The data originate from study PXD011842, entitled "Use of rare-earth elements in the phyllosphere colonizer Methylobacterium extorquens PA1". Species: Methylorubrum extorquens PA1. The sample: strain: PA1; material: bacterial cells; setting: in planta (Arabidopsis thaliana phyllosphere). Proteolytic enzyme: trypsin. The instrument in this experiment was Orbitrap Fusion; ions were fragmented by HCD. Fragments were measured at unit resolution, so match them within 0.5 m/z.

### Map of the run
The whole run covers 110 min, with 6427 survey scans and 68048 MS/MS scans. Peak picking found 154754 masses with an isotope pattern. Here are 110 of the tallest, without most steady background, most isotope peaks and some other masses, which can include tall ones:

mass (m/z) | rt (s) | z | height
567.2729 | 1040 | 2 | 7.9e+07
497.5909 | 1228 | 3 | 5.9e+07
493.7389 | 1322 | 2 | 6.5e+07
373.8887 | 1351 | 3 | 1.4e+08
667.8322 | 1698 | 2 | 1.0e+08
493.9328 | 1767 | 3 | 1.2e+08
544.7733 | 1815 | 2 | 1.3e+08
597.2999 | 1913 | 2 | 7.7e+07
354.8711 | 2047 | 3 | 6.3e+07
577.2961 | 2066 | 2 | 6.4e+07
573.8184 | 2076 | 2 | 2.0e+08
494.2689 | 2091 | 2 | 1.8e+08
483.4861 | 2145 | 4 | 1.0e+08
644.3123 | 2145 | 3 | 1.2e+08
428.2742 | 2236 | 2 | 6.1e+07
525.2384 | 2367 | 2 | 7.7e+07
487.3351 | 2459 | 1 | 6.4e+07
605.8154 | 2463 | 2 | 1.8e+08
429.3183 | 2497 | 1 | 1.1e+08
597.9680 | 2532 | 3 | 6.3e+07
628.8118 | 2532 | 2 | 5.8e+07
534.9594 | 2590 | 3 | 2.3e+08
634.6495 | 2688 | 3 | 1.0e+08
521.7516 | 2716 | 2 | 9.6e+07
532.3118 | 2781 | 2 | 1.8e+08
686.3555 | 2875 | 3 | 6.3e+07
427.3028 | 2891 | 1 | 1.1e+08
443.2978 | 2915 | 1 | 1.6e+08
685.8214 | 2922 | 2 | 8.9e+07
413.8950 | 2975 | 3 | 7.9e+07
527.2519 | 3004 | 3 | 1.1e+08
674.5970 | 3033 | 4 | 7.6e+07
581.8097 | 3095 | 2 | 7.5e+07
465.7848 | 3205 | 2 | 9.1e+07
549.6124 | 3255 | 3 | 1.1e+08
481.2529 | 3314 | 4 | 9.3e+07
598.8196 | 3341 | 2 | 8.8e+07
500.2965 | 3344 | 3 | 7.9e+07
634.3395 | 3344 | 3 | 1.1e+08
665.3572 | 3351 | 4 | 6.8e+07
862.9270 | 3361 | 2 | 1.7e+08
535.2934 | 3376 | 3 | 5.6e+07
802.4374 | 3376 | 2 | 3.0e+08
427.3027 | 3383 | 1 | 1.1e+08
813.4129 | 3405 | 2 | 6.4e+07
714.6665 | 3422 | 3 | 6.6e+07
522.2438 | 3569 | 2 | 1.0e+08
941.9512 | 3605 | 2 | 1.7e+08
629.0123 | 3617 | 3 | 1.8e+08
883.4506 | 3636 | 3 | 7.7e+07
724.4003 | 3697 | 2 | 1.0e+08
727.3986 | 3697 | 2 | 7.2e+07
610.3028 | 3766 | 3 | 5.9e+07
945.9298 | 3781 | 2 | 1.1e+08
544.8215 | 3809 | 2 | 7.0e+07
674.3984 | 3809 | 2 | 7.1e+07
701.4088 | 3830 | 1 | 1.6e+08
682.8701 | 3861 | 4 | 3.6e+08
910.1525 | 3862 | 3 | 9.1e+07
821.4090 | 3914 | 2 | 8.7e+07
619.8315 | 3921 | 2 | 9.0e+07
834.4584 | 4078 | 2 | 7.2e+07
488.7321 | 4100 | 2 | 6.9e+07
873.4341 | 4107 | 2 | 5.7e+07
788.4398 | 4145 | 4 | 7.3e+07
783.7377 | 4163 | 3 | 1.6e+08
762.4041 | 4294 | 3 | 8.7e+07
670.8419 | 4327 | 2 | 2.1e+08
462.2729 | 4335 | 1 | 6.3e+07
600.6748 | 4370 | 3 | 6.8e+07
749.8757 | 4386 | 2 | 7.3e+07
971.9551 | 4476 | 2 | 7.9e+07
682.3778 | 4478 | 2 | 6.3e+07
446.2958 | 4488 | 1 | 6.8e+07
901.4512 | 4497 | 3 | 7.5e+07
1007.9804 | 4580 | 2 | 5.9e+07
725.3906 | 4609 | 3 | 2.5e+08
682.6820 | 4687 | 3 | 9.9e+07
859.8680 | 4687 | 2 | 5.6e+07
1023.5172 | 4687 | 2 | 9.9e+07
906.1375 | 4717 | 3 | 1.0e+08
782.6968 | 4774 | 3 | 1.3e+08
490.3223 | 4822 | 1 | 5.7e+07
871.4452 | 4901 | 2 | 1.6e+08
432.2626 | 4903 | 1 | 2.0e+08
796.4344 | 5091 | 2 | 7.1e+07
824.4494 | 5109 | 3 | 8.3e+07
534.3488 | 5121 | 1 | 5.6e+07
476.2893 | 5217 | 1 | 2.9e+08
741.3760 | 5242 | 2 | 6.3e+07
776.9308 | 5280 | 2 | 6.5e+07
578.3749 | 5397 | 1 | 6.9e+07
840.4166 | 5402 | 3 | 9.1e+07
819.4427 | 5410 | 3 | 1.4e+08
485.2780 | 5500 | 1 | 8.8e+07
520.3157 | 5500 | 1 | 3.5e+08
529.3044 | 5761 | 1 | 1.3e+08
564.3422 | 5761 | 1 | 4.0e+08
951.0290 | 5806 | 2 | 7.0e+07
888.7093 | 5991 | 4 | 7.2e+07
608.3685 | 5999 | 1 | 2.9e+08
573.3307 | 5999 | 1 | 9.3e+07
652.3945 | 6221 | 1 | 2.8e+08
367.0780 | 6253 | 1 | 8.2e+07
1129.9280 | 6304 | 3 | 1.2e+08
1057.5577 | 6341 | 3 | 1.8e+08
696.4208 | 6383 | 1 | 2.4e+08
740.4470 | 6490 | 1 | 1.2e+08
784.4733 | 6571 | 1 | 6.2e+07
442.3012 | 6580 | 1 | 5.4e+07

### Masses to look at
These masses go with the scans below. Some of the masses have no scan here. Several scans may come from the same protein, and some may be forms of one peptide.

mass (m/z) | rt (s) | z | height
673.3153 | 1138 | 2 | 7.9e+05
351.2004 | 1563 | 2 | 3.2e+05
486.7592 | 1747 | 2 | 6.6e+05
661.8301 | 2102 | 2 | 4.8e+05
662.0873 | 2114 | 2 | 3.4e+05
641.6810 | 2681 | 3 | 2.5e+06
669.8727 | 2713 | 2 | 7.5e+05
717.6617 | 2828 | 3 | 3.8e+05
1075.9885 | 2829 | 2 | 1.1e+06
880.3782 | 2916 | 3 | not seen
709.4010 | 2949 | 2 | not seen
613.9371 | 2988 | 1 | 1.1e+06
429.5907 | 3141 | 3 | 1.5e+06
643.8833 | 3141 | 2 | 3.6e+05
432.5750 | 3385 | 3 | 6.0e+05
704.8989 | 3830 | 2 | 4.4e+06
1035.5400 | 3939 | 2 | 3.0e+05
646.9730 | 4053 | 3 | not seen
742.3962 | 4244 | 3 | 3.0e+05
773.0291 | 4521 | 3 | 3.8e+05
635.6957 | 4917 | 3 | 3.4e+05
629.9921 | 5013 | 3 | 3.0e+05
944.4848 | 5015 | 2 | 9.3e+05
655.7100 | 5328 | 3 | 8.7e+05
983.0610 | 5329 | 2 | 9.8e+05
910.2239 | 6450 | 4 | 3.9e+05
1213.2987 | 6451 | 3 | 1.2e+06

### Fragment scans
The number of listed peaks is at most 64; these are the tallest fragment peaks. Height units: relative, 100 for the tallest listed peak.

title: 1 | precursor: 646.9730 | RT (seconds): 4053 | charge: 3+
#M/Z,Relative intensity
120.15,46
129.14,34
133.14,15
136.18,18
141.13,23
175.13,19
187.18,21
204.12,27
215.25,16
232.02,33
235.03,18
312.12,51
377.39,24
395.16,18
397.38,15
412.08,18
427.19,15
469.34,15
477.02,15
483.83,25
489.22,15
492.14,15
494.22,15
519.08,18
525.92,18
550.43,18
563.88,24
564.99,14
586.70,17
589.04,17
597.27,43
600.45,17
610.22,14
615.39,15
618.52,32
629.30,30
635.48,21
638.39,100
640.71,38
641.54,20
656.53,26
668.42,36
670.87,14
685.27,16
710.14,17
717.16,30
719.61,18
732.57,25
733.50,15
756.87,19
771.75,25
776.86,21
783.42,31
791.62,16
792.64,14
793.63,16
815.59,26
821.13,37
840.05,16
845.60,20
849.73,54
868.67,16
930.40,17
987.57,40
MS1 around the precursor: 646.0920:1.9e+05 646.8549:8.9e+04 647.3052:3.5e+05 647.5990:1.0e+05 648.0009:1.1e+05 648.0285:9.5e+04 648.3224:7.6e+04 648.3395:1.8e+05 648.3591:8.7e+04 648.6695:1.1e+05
Peptide candidates:
* C[+57.0215]AYLTETLGFDAAVDHR [99%]
Protein: NADP-dependent oxidoreductase (KEC54_12680, A0AAX3WN35, Methylorubrum extorquens)
Annotation: y2 at 312.12 | imm. F at 120.15 | y5 at 597.27 | y9 at 987.57 | y6 at 668.42 | b2 at 232.02 | y7 at 783.42 | a2 at 204.12 | y1 at 175.13 | b14++ at 756.87 | imm. Y at 136.18 | b3 at 395.16 | y8 at 930.40 | b8++ at 477.02 | a1 at 133.14 | y3 at 427.19 | y9++ at 494.22

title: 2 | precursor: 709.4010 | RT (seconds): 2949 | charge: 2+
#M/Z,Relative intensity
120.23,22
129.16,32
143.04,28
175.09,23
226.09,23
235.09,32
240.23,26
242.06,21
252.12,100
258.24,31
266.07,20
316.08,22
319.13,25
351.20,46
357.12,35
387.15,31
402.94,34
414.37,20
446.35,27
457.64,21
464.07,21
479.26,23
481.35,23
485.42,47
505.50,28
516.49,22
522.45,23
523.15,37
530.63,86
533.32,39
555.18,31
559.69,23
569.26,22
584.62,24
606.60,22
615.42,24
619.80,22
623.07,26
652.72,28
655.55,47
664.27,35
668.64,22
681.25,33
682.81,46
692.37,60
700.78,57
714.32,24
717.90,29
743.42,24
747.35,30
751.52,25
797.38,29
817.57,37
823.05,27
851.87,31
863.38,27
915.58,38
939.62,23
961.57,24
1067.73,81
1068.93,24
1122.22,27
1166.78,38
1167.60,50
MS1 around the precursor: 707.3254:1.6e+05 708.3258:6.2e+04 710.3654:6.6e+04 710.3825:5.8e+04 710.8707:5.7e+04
Peptide candidates:
* NHVQAAELPGLLR [99%]
Protein: a variant or close relative of MucR family transcriptional regulator (KEC54_00640, A0AAX3WF34, Methylorubrum extorquens)
Annotation: b2 at 252.12 | y10 at 1067.73 | p-H2O++ at 700.78 | b3 at 351.20 | b5-NH3 at 533.32 | y11 at 1166.78 | b2-NH3 at 235.09 | y5 at 555.18 | y7 at 797.38 | y12++ at 652.72 | b8 at 863.38 | y10 isotope at 1068.93 | b4 at 479.26 | y1 at 175.09 | y9 at 939.62 | y6 at 668.64

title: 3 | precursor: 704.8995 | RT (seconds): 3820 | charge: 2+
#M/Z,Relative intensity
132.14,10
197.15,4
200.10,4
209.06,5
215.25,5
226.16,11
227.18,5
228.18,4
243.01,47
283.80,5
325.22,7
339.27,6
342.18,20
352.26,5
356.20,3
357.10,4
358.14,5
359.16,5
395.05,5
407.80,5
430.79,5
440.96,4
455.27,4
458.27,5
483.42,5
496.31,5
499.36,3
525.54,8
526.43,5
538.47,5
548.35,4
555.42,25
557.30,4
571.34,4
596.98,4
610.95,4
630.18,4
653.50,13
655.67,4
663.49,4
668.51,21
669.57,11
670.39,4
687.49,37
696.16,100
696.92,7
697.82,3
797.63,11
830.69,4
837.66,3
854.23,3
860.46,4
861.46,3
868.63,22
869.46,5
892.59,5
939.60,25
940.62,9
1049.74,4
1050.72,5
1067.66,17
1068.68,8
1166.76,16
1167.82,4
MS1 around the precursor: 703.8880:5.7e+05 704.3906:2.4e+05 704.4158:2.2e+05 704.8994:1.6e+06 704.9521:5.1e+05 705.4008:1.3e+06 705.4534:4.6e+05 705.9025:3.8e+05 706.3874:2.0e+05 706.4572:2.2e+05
Peptide candidates:
* NQVQAAELPGLLR [99%]
Protein: MucR family transcriptional regulator (KEC54_00640, A0AAX3WF34, Methylorubrum extorquens)
Annotation: p-H2O++ at 696.16 | b2 at 243.01 | y5 at 555.42 | y9 at 939.60 | y8 at 868.63 | y6 at 668.51 | b3 at 342.18 | y10 at 1067.66 | y11 at 1166.76 | b2-NH3 at 226.16 | y6 isotope at 669.57 | y7 at 797.63 | y9 isotope at 940.62 | y10 isotope at 1068.68 | b3-NH3 at 325.22 | y10-NH3 at 1050.72 | y4 at 458.27 | y8 isotope at 869.46 | a2 at 215.25 | y5-NH3 at 538.47 | y10-H2O at 1049.74 | y11 isotope at 1167.82

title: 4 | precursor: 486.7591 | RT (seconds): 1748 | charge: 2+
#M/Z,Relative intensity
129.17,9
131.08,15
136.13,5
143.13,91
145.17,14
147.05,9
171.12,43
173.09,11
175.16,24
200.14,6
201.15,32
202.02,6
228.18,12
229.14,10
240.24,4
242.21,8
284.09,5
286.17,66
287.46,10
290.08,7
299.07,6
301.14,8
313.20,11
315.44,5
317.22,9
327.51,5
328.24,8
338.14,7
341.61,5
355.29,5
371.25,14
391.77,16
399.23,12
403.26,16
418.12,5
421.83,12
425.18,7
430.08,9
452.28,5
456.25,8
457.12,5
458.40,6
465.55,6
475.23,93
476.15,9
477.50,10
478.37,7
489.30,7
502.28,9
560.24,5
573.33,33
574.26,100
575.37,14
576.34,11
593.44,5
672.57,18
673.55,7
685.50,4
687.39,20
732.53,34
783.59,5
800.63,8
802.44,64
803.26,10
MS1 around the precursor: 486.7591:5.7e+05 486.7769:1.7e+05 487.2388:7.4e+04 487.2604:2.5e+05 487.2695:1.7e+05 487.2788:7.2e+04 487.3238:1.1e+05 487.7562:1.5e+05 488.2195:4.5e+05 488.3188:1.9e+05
Peptide candidates:
* AVDIVGQDR [99%]
Protein: MucR family transcriptional regulator (KEC54_00640, A0AAX3WF34, Methylorubrum extorquens)
Annotation: y5 at 574.26 | y4 at 475.23 | a2 at 143.13 | b3 at 286.17 | y7 at 802.44 | b2 at 171.12 | y1 at 175.16 | y6 at 687.39 | a4 at 371.25 | y5 isotope at 575.37 | b4 at 399.23 | y7 isotope at 803.26 | y4 isotope at 476.15 | y2 at 290.08 | y3 at 418.12

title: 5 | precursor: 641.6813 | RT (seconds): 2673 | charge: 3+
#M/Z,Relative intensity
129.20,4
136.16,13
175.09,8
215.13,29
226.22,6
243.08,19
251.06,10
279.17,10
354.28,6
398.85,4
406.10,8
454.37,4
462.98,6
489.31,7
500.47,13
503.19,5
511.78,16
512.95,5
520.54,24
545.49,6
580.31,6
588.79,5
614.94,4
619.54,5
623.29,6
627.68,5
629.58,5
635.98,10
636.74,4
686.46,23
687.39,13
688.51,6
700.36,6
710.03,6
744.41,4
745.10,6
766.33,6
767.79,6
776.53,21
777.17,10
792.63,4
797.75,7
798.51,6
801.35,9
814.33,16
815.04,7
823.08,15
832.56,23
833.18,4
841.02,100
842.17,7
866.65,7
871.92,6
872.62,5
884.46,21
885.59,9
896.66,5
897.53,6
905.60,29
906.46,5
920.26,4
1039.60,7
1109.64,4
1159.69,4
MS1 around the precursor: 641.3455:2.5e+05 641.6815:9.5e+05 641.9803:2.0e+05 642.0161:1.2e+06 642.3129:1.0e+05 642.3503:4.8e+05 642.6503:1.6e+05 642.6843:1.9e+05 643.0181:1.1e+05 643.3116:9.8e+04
Peptide candidates:
* LEEGRTPTPQQGEVLLR [99%]
Protein: NADP-dependent oxidoreductase (KEC54_12680, A0AAX3WN35, Methylorubrum extorquens)
Annotation: y15++ at 841.02 | y16++ at 905.60 | a2 or b4++ at 215.13 | y9++ at 520.54 | y6 at 686.46 | b8 at 884.46 | y14++ at 776.53 | b2 at 243.08 | y7 at 814.33 | y6 isotope at 687.39 | y4 at 500.47 | y4++ at 251.06 | p-H2O+++ at 635.98 | b8 isotope at 885.59 | y1 at 175.09 | y9 at 1039.60 | b7-NH3 at 766.33 | y5 at 629.58 | b10 at 1109.64

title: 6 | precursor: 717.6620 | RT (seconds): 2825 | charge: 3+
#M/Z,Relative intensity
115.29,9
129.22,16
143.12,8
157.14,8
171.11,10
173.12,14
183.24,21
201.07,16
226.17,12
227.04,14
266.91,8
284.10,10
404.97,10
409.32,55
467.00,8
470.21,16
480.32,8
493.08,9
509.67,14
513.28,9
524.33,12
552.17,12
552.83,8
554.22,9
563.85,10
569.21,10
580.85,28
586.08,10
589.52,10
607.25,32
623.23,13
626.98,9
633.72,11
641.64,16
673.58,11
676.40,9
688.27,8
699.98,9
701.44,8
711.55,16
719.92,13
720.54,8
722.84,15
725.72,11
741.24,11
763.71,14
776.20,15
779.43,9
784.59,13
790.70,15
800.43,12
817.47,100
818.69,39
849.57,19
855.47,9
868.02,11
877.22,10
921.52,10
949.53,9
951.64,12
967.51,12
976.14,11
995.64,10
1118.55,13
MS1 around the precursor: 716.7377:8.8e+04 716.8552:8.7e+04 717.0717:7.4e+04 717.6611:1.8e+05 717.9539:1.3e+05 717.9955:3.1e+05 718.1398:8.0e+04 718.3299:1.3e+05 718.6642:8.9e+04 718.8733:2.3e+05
Peptide candidates:
* SLASETSDDQSGGVPLSDTER [90%]
Protein: MucR family transcriptional regulator (KEC54_00640, A0AAX3WF34, Methylorubrum extorquens)
Annotation: y7 at 817.47 | y7++ at 409.32 | y5 at 607.25 | b12-H2O++ at 580.85 | b5-H2O at 470.21 | b2 at 201.07 | a2 at 173.12 | y12++ at 623.23 | y19++ at 976.14 | b7 at 676.40 | y1-H2O at 157.14

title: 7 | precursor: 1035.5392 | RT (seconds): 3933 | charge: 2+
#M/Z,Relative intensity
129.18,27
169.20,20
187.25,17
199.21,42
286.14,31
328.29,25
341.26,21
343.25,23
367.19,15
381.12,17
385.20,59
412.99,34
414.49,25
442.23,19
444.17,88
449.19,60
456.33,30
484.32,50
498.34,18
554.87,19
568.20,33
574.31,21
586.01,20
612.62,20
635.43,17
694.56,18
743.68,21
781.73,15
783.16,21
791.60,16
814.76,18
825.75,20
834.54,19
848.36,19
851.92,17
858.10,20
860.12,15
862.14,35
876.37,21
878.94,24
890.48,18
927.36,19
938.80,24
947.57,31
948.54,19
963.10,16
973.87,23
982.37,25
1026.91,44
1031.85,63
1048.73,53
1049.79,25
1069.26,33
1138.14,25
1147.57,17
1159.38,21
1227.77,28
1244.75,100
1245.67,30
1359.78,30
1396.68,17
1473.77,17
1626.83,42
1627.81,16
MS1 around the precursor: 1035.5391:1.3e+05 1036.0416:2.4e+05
Peptide candidates:
* VVADVLNDPVTGAQLESQSK [99%]
Protein: Peptidase M48 domain-containing protein (TK0001_2420, A0A2N9ANZ3, Methylorubrum extorquens)
Annotation: y12 at 1244.75 | y4 at 449.19 | b4 at 385.20 | y10 at 1048.73 | b5 at 484.32 | p-H2O++ at 1026.91 | b2 at 199.21 | y9 at 947.57 | y13 at 1359.78 | a5 at 456.33 | y12 isotope at 1245.67 | y12-NH3 at 1227.77 | y1-H2O at 129.18 | y10 isotope at 1049.79 | y11++ at 574.31 | y16-H2O++ at 834.54 | y9 isotope at 948.54 | y8 at 890.48 | b7-NH3 at 694.56 | y14 at 1473.77 | y11 at 1147.57 | b4-H2O at 367.19

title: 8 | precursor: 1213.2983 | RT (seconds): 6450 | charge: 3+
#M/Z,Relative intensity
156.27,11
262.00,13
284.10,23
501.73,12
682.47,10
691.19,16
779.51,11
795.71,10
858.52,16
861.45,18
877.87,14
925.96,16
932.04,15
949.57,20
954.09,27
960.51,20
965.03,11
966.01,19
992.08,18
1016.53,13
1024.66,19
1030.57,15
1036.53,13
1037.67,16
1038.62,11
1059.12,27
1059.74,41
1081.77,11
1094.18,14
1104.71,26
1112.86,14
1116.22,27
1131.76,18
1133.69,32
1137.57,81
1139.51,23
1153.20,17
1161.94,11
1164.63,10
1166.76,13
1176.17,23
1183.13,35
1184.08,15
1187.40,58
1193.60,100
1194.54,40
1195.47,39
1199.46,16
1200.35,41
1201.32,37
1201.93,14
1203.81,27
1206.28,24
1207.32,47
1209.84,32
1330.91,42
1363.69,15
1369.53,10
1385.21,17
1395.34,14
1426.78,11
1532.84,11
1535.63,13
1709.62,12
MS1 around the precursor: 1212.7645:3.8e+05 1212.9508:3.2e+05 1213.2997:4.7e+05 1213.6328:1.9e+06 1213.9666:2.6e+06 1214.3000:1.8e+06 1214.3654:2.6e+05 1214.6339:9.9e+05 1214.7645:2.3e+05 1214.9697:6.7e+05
Peptide candidates:
* IDPADGPPSQFLGILGMPGMTAYTGLLEIGRPQPK [90%]
Protein: NADP-dependent oxidoreductase (KEC54_12680, A0AAX3WN35, Methylorubrum extorquens)
Annotation: y33+++ at 1137.57 | y25++ at 1330.91 | y23++ at 1200.35 | y10-NH3 at 1133.69 | y20++ at 1059.12 | b10-H2O at 960.51 | y9 at 1037.67 | y19++ at 1030.57 | y29++ at 1535.63 | y18++ at 965.03 | y9 isotope at 1038.62 | y6 at 682.47 | y7 at 795.71

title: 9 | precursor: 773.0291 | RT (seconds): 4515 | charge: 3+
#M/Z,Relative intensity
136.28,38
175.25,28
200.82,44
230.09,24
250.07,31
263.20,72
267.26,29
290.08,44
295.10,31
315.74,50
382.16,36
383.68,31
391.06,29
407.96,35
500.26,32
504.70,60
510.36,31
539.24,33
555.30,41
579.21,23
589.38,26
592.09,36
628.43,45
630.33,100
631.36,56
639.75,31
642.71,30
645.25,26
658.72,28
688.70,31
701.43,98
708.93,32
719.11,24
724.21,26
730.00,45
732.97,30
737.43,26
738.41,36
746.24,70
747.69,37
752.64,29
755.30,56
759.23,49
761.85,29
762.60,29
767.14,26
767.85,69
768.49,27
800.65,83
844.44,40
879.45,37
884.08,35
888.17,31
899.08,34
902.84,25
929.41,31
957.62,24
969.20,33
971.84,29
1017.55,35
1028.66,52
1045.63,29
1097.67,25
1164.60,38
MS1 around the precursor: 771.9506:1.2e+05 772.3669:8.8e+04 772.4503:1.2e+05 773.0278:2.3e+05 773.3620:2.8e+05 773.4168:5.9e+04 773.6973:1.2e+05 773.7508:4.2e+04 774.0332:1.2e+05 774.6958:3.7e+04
Peptide candidates:
* AEC[+57.0215]DRLVALC[+57.0215]EEAVAPWGDR [99%]
Protein: Probable farnesyl diphosphate synthase (ispA, A0A2N9ARG6, Methylorubrum extorquens)
Annotation: y5 at 630.33 | y6 at 701.43 | b9 at 1028.66 | b13++ at 759.23 | y2 at 290.08 | b7 or b15++ at 844.44 | y4++ at 267.26 | y1 at 175.25 | p-H2O+++ at 767.14 | b12++ at 724.21 | y11++ at 645.25 | y13++ at 737.43

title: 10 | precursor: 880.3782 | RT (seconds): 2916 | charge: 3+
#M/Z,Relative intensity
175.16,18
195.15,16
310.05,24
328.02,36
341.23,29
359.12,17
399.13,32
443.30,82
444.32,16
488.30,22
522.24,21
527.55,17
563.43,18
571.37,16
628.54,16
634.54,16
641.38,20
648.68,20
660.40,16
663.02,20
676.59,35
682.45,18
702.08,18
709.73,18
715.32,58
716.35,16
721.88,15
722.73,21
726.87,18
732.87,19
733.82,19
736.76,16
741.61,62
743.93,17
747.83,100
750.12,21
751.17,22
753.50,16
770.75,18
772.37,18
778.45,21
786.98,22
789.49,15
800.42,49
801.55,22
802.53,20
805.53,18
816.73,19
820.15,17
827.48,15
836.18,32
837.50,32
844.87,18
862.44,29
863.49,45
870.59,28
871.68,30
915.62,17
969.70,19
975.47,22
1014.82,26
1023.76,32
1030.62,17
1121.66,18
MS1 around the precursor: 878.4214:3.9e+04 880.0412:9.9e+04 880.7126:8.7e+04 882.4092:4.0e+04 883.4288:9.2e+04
Peptide candidates: unidentified

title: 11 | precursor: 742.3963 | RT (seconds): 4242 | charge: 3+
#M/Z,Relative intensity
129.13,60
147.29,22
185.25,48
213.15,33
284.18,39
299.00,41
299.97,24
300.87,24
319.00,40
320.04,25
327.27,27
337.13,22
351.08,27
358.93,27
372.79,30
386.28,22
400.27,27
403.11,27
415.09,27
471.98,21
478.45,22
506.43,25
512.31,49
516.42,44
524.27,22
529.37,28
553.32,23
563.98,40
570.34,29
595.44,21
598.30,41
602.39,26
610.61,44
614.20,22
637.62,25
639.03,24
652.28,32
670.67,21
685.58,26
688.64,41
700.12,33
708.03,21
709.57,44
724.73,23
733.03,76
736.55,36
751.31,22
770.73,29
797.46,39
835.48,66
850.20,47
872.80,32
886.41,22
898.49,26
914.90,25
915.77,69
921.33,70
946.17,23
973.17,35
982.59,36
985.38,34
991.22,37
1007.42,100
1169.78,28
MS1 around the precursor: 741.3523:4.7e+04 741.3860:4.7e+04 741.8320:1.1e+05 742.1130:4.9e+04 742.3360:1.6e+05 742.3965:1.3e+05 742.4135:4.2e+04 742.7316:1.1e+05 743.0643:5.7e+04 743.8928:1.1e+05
Peptide candidates:
* LVALC[+57.0215]EEAVAPWGDRAQVLK [99%]
Protein: Probable farnesyl diphosphate synthase (ispA, A0A2N9ARG6, Methylorubrum extorquens)
Annotation: y18++ at 1007.42 | y1-H2O at 129.13 | a2 at 185.25 | y16+++ at 610.61 | b3 at 284.18 | p-H2O+++ at 736.55 | b9 at 985.38 | b2 at 213.15 | y14++ at 770.73 | y10 at 1169.78 | y16++ at 914.90 | y1 at 147.29 | y8 or b8 at 886.41 | y12++ or b12++ at 670.67

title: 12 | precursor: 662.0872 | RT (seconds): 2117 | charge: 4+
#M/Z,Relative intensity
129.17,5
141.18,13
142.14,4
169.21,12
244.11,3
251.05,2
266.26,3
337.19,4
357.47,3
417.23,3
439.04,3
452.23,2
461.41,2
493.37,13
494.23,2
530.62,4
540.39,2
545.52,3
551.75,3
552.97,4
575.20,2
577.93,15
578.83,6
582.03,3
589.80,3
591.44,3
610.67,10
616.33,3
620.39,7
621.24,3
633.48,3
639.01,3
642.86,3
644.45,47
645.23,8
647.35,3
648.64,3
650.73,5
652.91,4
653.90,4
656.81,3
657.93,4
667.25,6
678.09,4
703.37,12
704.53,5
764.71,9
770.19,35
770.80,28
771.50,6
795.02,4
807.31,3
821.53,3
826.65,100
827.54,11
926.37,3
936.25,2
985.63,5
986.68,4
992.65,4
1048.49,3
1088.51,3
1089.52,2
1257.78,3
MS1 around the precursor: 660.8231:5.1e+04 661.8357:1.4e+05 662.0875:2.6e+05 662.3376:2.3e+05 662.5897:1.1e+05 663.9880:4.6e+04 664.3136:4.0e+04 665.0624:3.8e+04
Peptide candidates:
* APPAPPDRTEAGPPAPHPGQEGGLTAR isolated at M+1 [90%]
Protein: DNA-binding response regulator (BK022_21305, A0A1S1P1I7, Methylorubrum extorquens)
Annotation: y23+++ at 770.19 | y10++ at 493.37 | a2 at 141.18 | b2 at 169.21 | y7 at 703.37 | y12++ at 610.67 | y16++ at 771.50 | y7 isotope at 704.53 | y10 at 985.63 | b14++ at 678.09 | b4 at 337.19 | y10 isotope at 986.68 | b13 at 1257.78 | b3 at 266.26

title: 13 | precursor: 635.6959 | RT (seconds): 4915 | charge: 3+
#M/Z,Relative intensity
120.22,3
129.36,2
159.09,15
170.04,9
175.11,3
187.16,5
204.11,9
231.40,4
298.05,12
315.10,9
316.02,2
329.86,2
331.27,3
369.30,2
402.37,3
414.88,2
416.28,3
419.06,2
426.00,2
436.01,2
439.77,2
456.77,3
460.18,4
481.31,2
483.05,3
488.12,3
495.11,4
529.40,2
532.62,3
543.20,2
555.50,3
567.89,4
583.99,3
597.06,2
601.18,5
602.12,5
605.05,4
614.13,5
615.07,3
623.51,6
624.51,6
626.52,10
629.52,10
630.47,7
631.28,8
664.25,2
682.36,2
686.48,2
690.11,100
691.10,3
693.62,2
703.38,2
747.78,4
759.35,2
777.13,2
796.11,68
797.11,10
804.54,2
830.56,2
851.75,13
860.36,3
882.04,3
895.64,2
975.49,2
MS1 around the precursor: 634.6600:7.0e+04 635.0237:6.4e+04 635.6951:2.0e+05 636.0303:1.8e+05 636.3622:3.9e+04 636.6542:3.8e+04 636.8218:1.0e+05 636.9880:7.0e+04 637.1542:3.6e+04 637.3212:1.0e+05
Peptide candidates:
* WQPDPAIRAELVLGLAR [99%]
Protein: Probable farnesyl diphosphate synthase (ispA, A0A2N9ARG6, Methylorubrum extorquens)
Annotation: y13++ at 690.11 | y15++ at 796.11 | imm. W at 159.09 | b2-NH3 at 298.05 | b2 at 315.10 | y4 at 416.28 | y1 at 175.11 | y5 at 529.40 | y8++ at 436.01

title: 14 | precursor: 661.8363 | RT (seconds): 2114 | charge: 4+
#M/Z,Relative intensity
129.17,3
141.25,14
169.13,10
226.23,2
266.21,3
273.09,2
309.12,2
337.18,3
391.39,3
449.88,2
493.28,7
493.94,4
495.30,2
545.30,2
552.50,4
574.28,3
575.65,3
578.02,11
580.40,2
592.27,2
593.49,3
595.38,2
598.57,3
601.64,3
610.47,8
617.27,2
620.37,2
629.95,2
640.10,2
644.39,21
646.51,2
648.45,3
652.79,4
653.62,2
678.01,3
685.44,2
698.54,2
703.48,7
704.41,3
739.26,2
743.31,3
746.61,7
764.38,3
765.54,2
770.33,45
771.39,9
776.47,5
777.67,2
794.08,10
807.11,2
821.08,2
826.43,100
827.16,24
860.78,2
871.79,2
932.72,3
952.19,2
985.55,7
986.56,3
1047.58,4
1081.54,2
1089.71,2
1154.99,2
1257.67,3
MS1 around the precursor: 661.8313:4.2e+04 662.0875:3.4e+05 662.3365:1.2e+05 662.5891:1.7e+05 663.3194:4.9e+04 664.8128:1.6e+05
Peptide candidates:
* APPAPPDRTEAGPPAPHPGQEGGLTAR [99%]
Protein: DNA-binding response regulator (BK022_21305, A0A1S1P1I7, Methylorubrum extorquens)
Annotation: y25+++ at 826.43 | y23+++ at 770.33 | a2 at 141.25 | b2 at 169.13 | y24+++ at 794.08 | y12++ at 610.47 | y7 at 703.48 | y10 at 985.55 | y10++ at 493.28 | b11++ at 552.50 | b3 at 266.21 | y6 at 574.28 | b14++ at 678.01 | b4 at 337.18 | y10 isotope at 986.56 | b13 at 1257.67 | y17++ at 807.11 | b13-H2O++ at 620.37

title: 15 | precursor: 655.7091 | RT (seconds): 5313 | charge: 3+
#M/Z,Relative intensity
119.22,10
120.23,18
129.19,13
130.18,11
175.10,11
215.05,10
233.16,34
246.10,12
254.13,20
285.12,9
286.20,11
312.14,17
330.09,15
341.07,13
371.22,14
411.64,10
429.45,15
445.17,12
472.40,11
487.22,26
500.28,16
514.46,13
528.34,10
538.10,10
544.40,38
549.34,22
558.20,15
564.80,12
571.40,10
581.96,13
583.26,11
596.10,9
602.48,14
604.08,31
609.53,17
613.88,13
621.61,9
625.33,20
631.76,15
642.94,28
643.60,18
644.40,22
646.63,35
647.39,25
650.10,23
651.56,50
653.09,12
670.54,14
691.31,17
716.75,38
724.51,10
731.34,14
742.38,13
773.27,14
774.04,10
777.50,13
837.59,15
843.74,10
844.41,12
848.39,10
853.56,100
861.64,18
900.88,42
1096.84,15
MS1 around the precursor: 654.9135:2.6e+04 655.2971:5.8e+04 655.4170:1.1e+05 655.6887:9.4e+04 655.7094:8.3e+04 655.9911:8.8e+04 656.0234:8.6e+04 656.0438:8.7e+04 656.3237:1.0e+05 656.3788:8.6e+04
Peptide candidates:
* ETVVVAAAAGPVGSLVGQIAR [99%]
Protein: NADP-dependent oxidoreductase (KEC54_12680, A0AAX3WN35, Methylorubrum extorquens)
Annotation: y9 at 900.88 | y5 at 544.40 | y13-H2O++ at 604.08 | y4 at 487.22 | p-H2O+++ at 650.10 | y6 at 643.60 | y10++ or a5 at 500.28 | y11 at 1096.84 | b4 at 429.45 | b3 at 330.09 | b7 at 670.54 | b15-H2O++ at 653.09 | y2 at 246.10 | y1 at 175.10 | y8 at 843.74 | b5 at 528.34

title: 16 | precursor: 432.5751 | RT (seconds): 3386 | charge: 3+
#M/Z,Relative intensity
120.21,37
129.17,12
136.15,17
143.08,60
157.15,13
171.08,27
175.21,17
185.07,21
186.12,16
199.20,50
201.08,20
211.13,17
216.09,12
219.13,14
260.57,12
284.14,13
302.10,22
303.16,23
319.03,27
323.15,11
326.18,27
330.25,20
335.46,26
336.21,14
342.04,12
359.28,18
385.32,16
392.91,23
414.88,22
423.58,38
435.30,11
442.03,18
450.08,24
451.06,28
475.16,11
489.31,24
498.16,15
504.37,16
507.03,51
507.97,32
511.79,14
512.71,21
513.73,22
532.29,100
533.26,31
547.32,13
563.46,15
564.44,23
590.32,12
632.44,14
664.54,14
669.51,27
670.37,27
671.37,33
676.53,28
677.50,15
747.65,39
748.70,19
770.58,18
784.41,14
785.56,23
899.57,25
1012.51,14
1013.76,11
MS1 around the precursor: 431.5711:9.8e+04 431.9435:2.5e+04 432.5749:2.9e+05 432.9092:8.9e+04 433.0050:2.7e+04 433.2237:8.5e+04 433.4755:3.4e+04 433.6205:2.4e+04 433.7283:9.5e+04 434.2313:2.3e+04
Peptide candidates:
* VALIDDHPIFR [99%]
Protein: DNA-binding response regulator (BK022_21305, A0A1S1P1I7, Methylorubrum extorquens)
Annotation: y4 at 532.29 | a2 at 143.08 | y8++ at 507.03 | b4++ at 199.20 | imm. F at 120.21 | y4 isotope at 533.26 | b2 at 171.08 | y5 at 669.51 | y5++ at 335.46 | y7 at 899.57 | y6++ at 392.91 | y1 at 175.21 | y9++ at 563.46 | y6 at 784.41 | y8 at 1012.51 | b3 at 284.14 | y1-H2O at 157.15 | y3 at 435.30

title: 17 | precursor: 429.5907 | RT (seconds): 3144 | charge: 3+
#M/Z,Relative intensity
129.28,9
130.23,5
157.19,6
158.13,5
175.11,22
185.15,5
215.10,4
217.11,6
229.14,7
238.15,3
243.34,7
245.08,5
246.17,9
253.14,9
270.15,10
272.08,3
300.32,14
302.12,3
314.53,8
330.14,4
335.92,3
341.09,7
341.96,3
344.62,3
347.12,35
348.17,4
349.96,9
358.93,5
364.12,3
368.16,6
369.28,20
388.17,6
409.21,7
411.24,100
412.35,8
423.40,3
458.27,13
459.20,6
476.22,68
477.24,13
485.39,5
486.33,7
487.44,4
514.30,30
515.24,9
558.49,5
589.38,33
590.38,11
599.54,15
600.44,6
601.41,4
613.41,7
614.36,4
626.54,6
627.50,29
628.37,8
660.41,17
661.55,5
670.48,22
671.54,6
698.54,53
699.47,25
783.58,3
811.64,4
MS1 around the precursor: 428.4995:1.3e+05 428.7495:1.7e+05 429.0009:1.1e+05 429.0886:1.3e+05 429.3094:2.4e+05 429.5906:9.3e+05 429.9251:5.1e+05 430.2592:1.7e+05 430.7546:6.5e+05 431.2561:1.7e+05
Peptide candidates:
* LRPFLAIETAR [99%]
Protein: Probable farnesyl diphosphate synthase (ispA, A0A2N9ARG6, Methylorubrum extorquens)
Annotation: y4 at 476.22 | b6 at 698.54 | y3 at 347.12 | y5 at 589.38 | b4 at 514.30 | b5 at 627.50 | b6 isotope at 699.47 | y1 at 175.11 | y6 at 660.41 | y4 isotope at 477.24 | y4-H2O at 458.27 | y5 isotope at 590.38 | b2 at 270.15 | b2-NH3 at 253.14 | b4 isotope at 515.24 | b6++ at 349.96 | y2 at 246.17 | b5++ at 314.53 | b5 isotope at 628.37 | y2-NH3 at 229.14 | y6 isotope at 661.55 | b7 at 811.64

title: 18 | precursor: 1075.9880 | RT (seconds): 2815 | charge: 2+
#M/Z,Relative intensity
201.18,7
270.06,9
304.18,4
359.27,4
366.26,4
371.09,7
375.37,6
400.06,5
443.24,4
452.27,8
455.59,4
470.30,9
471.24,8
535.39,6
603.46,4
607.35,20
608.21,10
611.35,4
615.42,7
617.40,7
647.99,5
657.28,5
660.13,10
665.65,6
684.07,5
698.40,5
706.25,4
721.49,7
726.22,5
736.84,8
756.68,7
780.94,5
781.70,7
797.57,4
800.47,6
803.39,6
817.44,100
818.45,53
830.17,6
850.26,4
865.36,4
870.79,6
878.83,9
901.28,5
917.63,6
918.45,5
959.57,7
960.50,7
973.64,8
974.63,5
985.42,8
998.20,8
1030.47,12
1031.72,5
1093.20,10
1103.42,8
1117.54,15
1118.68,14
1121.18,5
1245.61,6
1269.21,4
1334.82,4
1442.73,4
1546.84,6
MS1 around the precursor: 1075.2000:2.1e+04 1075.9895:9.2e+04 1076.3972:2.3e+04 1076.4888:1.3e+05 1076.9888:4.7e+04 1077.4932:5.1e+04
The same neutral mass as scan 6, at another charge and at about the same time. Recurring here: that scan's b2, y5 and y7.
Peptide candidates:
* SLASETSDDQSGGVPLSDTER [99%]
Protein: MucR family transcriptional regulator (KEC54_00640, A0AAX3WF34, Methylorubrum extorquens)
Annotation: y7 at 817.44 | y7 isotope at 818.45 | y5 at 607.35 | y11 at 1117.54 | y10 at 1030.47 | y5 isotope at 608.21 | b5-H2O at 470.30 | b11-H2O at 1103.42 | y9 at 973.64 | b2 at 201.18 | y7-NH3 at 800.47 | y12 at 1245.61 | y9 isotope at 974.63 | y2 at 304.18 | b4 at 359.27

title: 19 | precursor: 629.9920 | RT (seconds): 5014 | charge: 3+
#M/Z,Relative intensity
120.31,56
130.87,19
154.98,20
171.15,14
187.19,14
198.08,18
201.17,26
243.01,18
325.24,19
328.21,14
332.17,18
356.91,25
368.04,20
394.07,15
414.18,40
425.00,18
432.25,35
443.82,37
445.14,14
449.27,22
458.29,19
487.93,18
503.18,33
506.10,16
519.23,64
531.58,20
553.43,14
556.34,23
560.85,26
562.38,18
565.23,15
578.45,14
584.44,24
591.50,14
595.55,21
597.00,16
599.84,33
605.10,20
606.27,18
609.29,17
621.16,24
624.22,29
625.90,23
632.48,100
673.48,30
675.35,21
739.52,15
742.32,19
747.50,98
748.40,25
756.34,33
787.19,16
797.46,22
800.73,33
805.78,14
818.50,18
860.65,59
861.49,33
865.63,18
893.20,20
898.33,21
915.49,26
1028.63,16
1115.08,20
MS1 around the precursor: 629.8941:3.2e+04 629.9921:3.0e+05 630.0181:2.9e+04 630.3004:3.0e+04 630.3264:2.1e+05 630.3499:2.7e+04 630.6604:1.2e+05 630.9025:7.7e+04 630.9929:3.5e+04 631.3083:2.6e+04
Peptide candidates:
* ASGLGGMVGGQLLDLSAEGR [90%]
Protein: Probable farnesyl diphosphate synthase (ispA, A0A2N9ARG6, Methylorubrum extorquens)
Annotation: y6 at 632.48 | y7 at 747.50 | y5 at 519.23 | y8 at 860.65 | y4 at 432.25 | y8 isotope at 861.49 | b8 at 673.48 | p-H2O+++ at 624.22 | b11 at 915.49 | y7 isotope at 748.40 | b7-H2O at 556.34 | b11++ at 458.29 | y18++ at 865.63 | b12-H2O++ at 506.10 | b12 at 1028.63

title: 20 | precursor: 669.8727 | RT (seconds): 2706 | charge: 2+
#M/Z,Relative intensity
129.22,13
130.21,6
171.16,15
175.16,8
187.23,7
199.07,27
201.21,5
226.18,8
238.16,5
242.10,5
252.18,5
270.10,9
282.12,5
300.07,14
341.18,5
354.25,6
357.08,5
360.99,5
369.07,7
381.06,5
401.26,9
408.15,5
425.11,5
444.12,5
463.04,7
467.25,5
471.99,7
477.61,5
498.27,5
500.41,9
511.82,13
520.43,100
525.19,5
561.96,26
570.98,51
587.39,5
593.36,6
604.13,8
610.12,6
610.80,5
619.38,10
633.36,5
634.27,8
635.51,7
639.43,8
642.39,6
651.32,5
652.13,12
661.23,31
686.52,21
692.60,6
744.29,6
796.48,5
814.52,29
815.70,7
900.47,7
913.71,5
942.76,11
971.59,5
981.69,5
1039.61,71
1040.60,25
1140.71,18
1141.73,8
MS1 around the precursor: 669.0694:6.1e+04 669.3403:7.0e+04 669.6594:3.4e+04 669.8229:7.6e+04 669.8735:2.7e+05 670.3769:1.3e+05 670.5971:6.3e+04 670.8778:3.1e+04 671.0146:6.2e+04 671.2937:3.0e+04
Against scan 5, this peptide measures about 584.29 Da lighter. Shared peaks include that scan's y1, y4, y6, y7, y9 and y9++. Shifted by that mass: that scan's b8 to 300.07 (b3 here), b10 to 525.19 (b5 here).
Peptide candidates:
* TPTPQQGEVLLR [99%]
Protein: NADP-dependent oxidoreductase (KEC54_12680, A0AAX3WN35, Methylorubrum extorquens)
Annotation: y9++ at 520.43 | y9 at 1039.61 | y10++ at 570.98 | p-H2O++ at 661.23 | y7 at 814.52 | b2 at 199.07 | y10-H2O++ at 561.96 | y9 isotope at 1040.60 | y6 at 686.52 | y10 at 1140.71 | a2 at 171.16 | b3 at 300.07 | y8 at 942.76 | y11++ at 619.38 | y3 at 401.26 | y4 at 500.41 | y2-H2O at 270.10 | y1 at 175.16 | y10 isotope at 1141.73 | y7 isotope at 815.70 | y8++ at 471.99 | b5 at 525.19 | y7-H2O at 796.48 | b3-H2O at 282.12

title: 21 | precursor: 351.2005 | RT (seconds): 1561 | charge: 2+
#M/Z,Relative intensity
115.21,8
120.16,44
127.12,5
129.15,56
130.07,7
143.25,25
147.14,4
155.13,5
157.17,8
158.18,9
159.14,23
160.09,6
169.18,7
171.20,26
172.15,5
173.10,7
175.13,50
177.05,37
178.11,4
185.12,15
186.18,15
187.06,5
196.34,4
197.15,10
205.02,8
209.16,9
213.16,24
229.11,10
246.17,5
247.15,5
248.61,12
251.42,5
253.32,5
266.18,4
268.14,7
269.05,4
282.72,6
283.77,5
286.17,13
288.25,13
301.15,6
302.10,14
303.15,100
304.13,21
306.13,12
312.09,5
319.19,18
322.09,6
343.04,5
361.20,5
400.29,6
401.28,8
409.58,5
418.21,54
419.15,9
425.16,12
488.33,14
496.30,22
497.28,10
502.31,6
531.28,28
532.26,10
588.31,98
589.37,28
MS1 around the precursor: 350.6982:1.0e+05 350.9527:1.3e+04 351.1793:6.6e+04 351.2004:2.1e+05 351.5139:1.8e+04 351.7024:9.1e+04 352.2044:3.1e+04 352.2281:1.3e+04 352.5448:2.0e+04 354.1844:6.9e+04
Peptide candidates:
* LGLDGAR [90%]
* VALDGAR [5%]
Protein: Probable farnesyl diphosphate synthase (ispA, A0A2N9ARG6, Methylorubrum extorquens)
Annotation (first sequence): y3 at 303.15 | y6 at 588.31 | y4 at 418.21 | y1 at 175.13 | y6 isotope at 589.37 | y5 at 531.28 | b2 at 171.20 | y3-NH3 at 286.17 | y5 isotope at 532.26 | y2-NH3 at 229.11 | y4 isotope at 419.15 | y1-H2O at 157.17 | y4-H2O at 400.29 | y2 at 246.17

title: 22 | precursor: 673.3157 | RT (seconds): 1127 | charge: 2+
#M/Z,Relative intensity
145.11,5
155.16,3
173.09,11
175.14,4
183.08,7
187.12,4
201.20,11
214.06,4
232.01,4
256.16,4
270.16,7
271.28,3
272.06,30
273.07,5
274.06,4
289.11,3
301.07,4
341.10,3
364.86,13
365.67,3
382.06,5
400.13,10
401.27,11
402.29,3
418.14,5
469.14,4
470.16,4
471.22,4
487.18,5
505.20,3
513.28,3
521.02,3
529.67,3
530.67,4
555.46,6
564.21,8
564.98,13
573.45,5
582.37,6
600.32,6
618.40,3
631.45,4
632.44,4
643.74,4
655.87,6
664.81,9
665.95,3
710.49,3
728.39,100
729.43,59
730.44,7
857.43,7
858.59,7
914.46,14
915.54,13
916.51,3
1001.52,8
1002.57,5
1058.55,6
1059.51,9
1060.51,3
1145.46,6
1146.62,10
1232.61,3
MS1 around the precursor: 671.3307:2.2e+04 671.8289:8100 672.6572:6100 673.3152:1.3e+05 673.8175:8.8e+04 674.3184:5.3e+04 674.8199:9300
Peptide candidates:
* LSSGSGEPTEEPR [99%]
Protein: MucR family transcriptional regulator (KEC54_00640, A0AAX3WF34, Methylorubrum extorquens)
Annotation: y6 at 728.39 | y6 isotope at 729.43 | y2 at 272.06 | y8 at 914.46 | y6++ at 364.86 | y3 at 401.27 | a2 at 173.09 | b2 at 201.20 | y11-H2O++ at 564.21 | y9 at 1001.52 | b2-H2O at 183.08 | b3-H2O at 270.16 | y7 at 857.43 | b7-H2O at 600.32 | y10 at 1058.55 | y11 at 1145.46 | y11++ at 573.45 | y9 isotope at 1002.57 | y5 at 631.45 | y1 at 175.14 | y12 at 1232.61 | b7 at 618.40 | y4-NH3 at 513.28 | y3 isotope at 402.29

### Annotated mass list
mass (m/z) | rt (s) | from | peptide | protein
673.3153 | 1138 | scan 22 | LSSGSGEPTEEPR | MucR family transcriptional regulator (A0AAX3WF34)
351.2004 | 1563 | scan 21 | LGLDGAR | ispA
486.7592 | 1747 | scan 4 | AVDIVGQDR | MucR family transcriptional regulator (A0AAX3WF34)
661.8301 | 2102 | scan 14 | APPAPPDRTEAGPPAPHPGQEGGLTAR | DNA-binding response regulator (A0A1S1P1I7)
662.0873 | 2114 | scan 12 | APPAPPDRTEAGPPAPHPGQEGGLTAR isolated at M+1 | DNA-binding response regulator (A0A1S1P1I7)
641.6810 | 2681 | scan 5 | LEEGRTPTPQQGEVLLR | NADP-dependent oxidoreductase (A0AAX3WN35)
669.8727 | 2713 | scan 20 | TPTPQQGEVLLR | NADP-dependent oxidoreductase (A0AAX3WN35)
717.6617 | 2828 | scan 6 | SLASETSDDQSGGVPLSDTER | MucR family transcriptional regulator (A0AAX3WF34)
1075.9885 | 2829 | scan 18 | SLASETSDDQSGGVPLSDTER | MucR family transcriptional regulator (A0AAX3WF34)
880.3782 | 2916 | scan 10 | no label | -
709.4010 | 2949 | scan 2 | NHVQAAELPGLLR | a variant or close relative of MucR family transcriptional regulator (A0AAX3WF34)
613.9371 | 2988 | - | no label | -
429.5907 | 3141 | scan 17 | LRPFLAIETAR | ispA
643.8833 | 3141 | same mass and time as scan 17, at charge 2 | LRPFLAIETAR | ispA
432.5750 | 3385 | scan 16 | VALIDDHPIFR | DNA-binding response regulator (A0A1S1P1I7)
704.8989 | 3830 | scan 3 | NQVQAAELPGLLR | MucR family transcriptional regulator (A0AAX3WF34)
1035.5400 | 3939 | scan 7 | VVADVLNDPVTGAQLESQSK | Peptidase M48 domain-containing protein (A0A2N9ANZ3)
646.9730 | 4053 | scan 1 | C[+57.0215]AYLTETLGFDAAVDHR | NADP-dependent oxidoreductase (A0AAX3WN35)
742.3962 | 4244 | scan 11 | LVALC[+57.0215]EEAVAPWGDRAQVLK | ispA
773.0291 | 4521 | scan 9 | AEC[+57.0215]DRLVALC[+57.0215]EEAVAPWGDR | ispA
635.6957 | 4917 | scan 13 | WQPDPAIRAELVLGLAR | ispA
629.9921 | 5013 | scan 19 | ASGLGGMVGGQLLDLSAEGR | ispA
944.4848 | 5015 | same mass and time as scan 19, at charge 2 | ASGLGGMVGGQLLDLSAEGR | ispA
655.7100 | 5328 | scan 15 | ETVVVAAAAGPVGSLVGQIAR | NADP-dependent oxidoreductase (A0AAX3WN35)
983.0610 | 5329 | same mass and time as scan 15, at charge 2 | ETVVVAAAAGPVGSLVGQIAR | NADP-dependent oxidoreductase (A0AAX3WN35)
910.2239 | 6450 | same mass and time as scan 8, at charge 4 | IDPADGPPSQFLGILGMPGMTAYTGLLEIGRPQPK | NADP-dependent oxidoreductase (A0AAX3WN35)
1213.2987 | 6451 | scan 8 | IDPADGPPSQFLGILGMPGMTAYTGLLEIGRPQPK | NADP-dependent oxidoreductase (A0AAX3WN35)

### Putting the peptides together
- Scans 1, 5, 8, 15 and 20: 5 peptides of NADP-dependent oxidoreductase (KEC54_12680, A0AAX3WN35, Methylorubrum extorquens). These scans cover residues 25-41, 113-168 and 184-200 of its 338 residues.
- Scans 2, 3, 4, 6, 18 and 22: 5 peptides of MucR family transcriptional regulator (KEC54_00640, A0AAX3WF34, Methylorubrum extorquens) or of its close relatives.
- Scans 9, 11, 13, 17, 19 and 21: 6 peptides of Probable farnesyl diphosphate synthase (ispA, A0A2N9ARG6, Methylorubrum extorquens). These scans cover residues 69-79, 152-188 and 278-309 of its 320 residues.
- Scans 12, 14 and 16: 2 peptides of DNA-binding response regulator (BK022_21305, A0A1S1P1I7, Methylorubrum extorquens). These scans cover residues 10-20 and 137-163 of its 236 residues.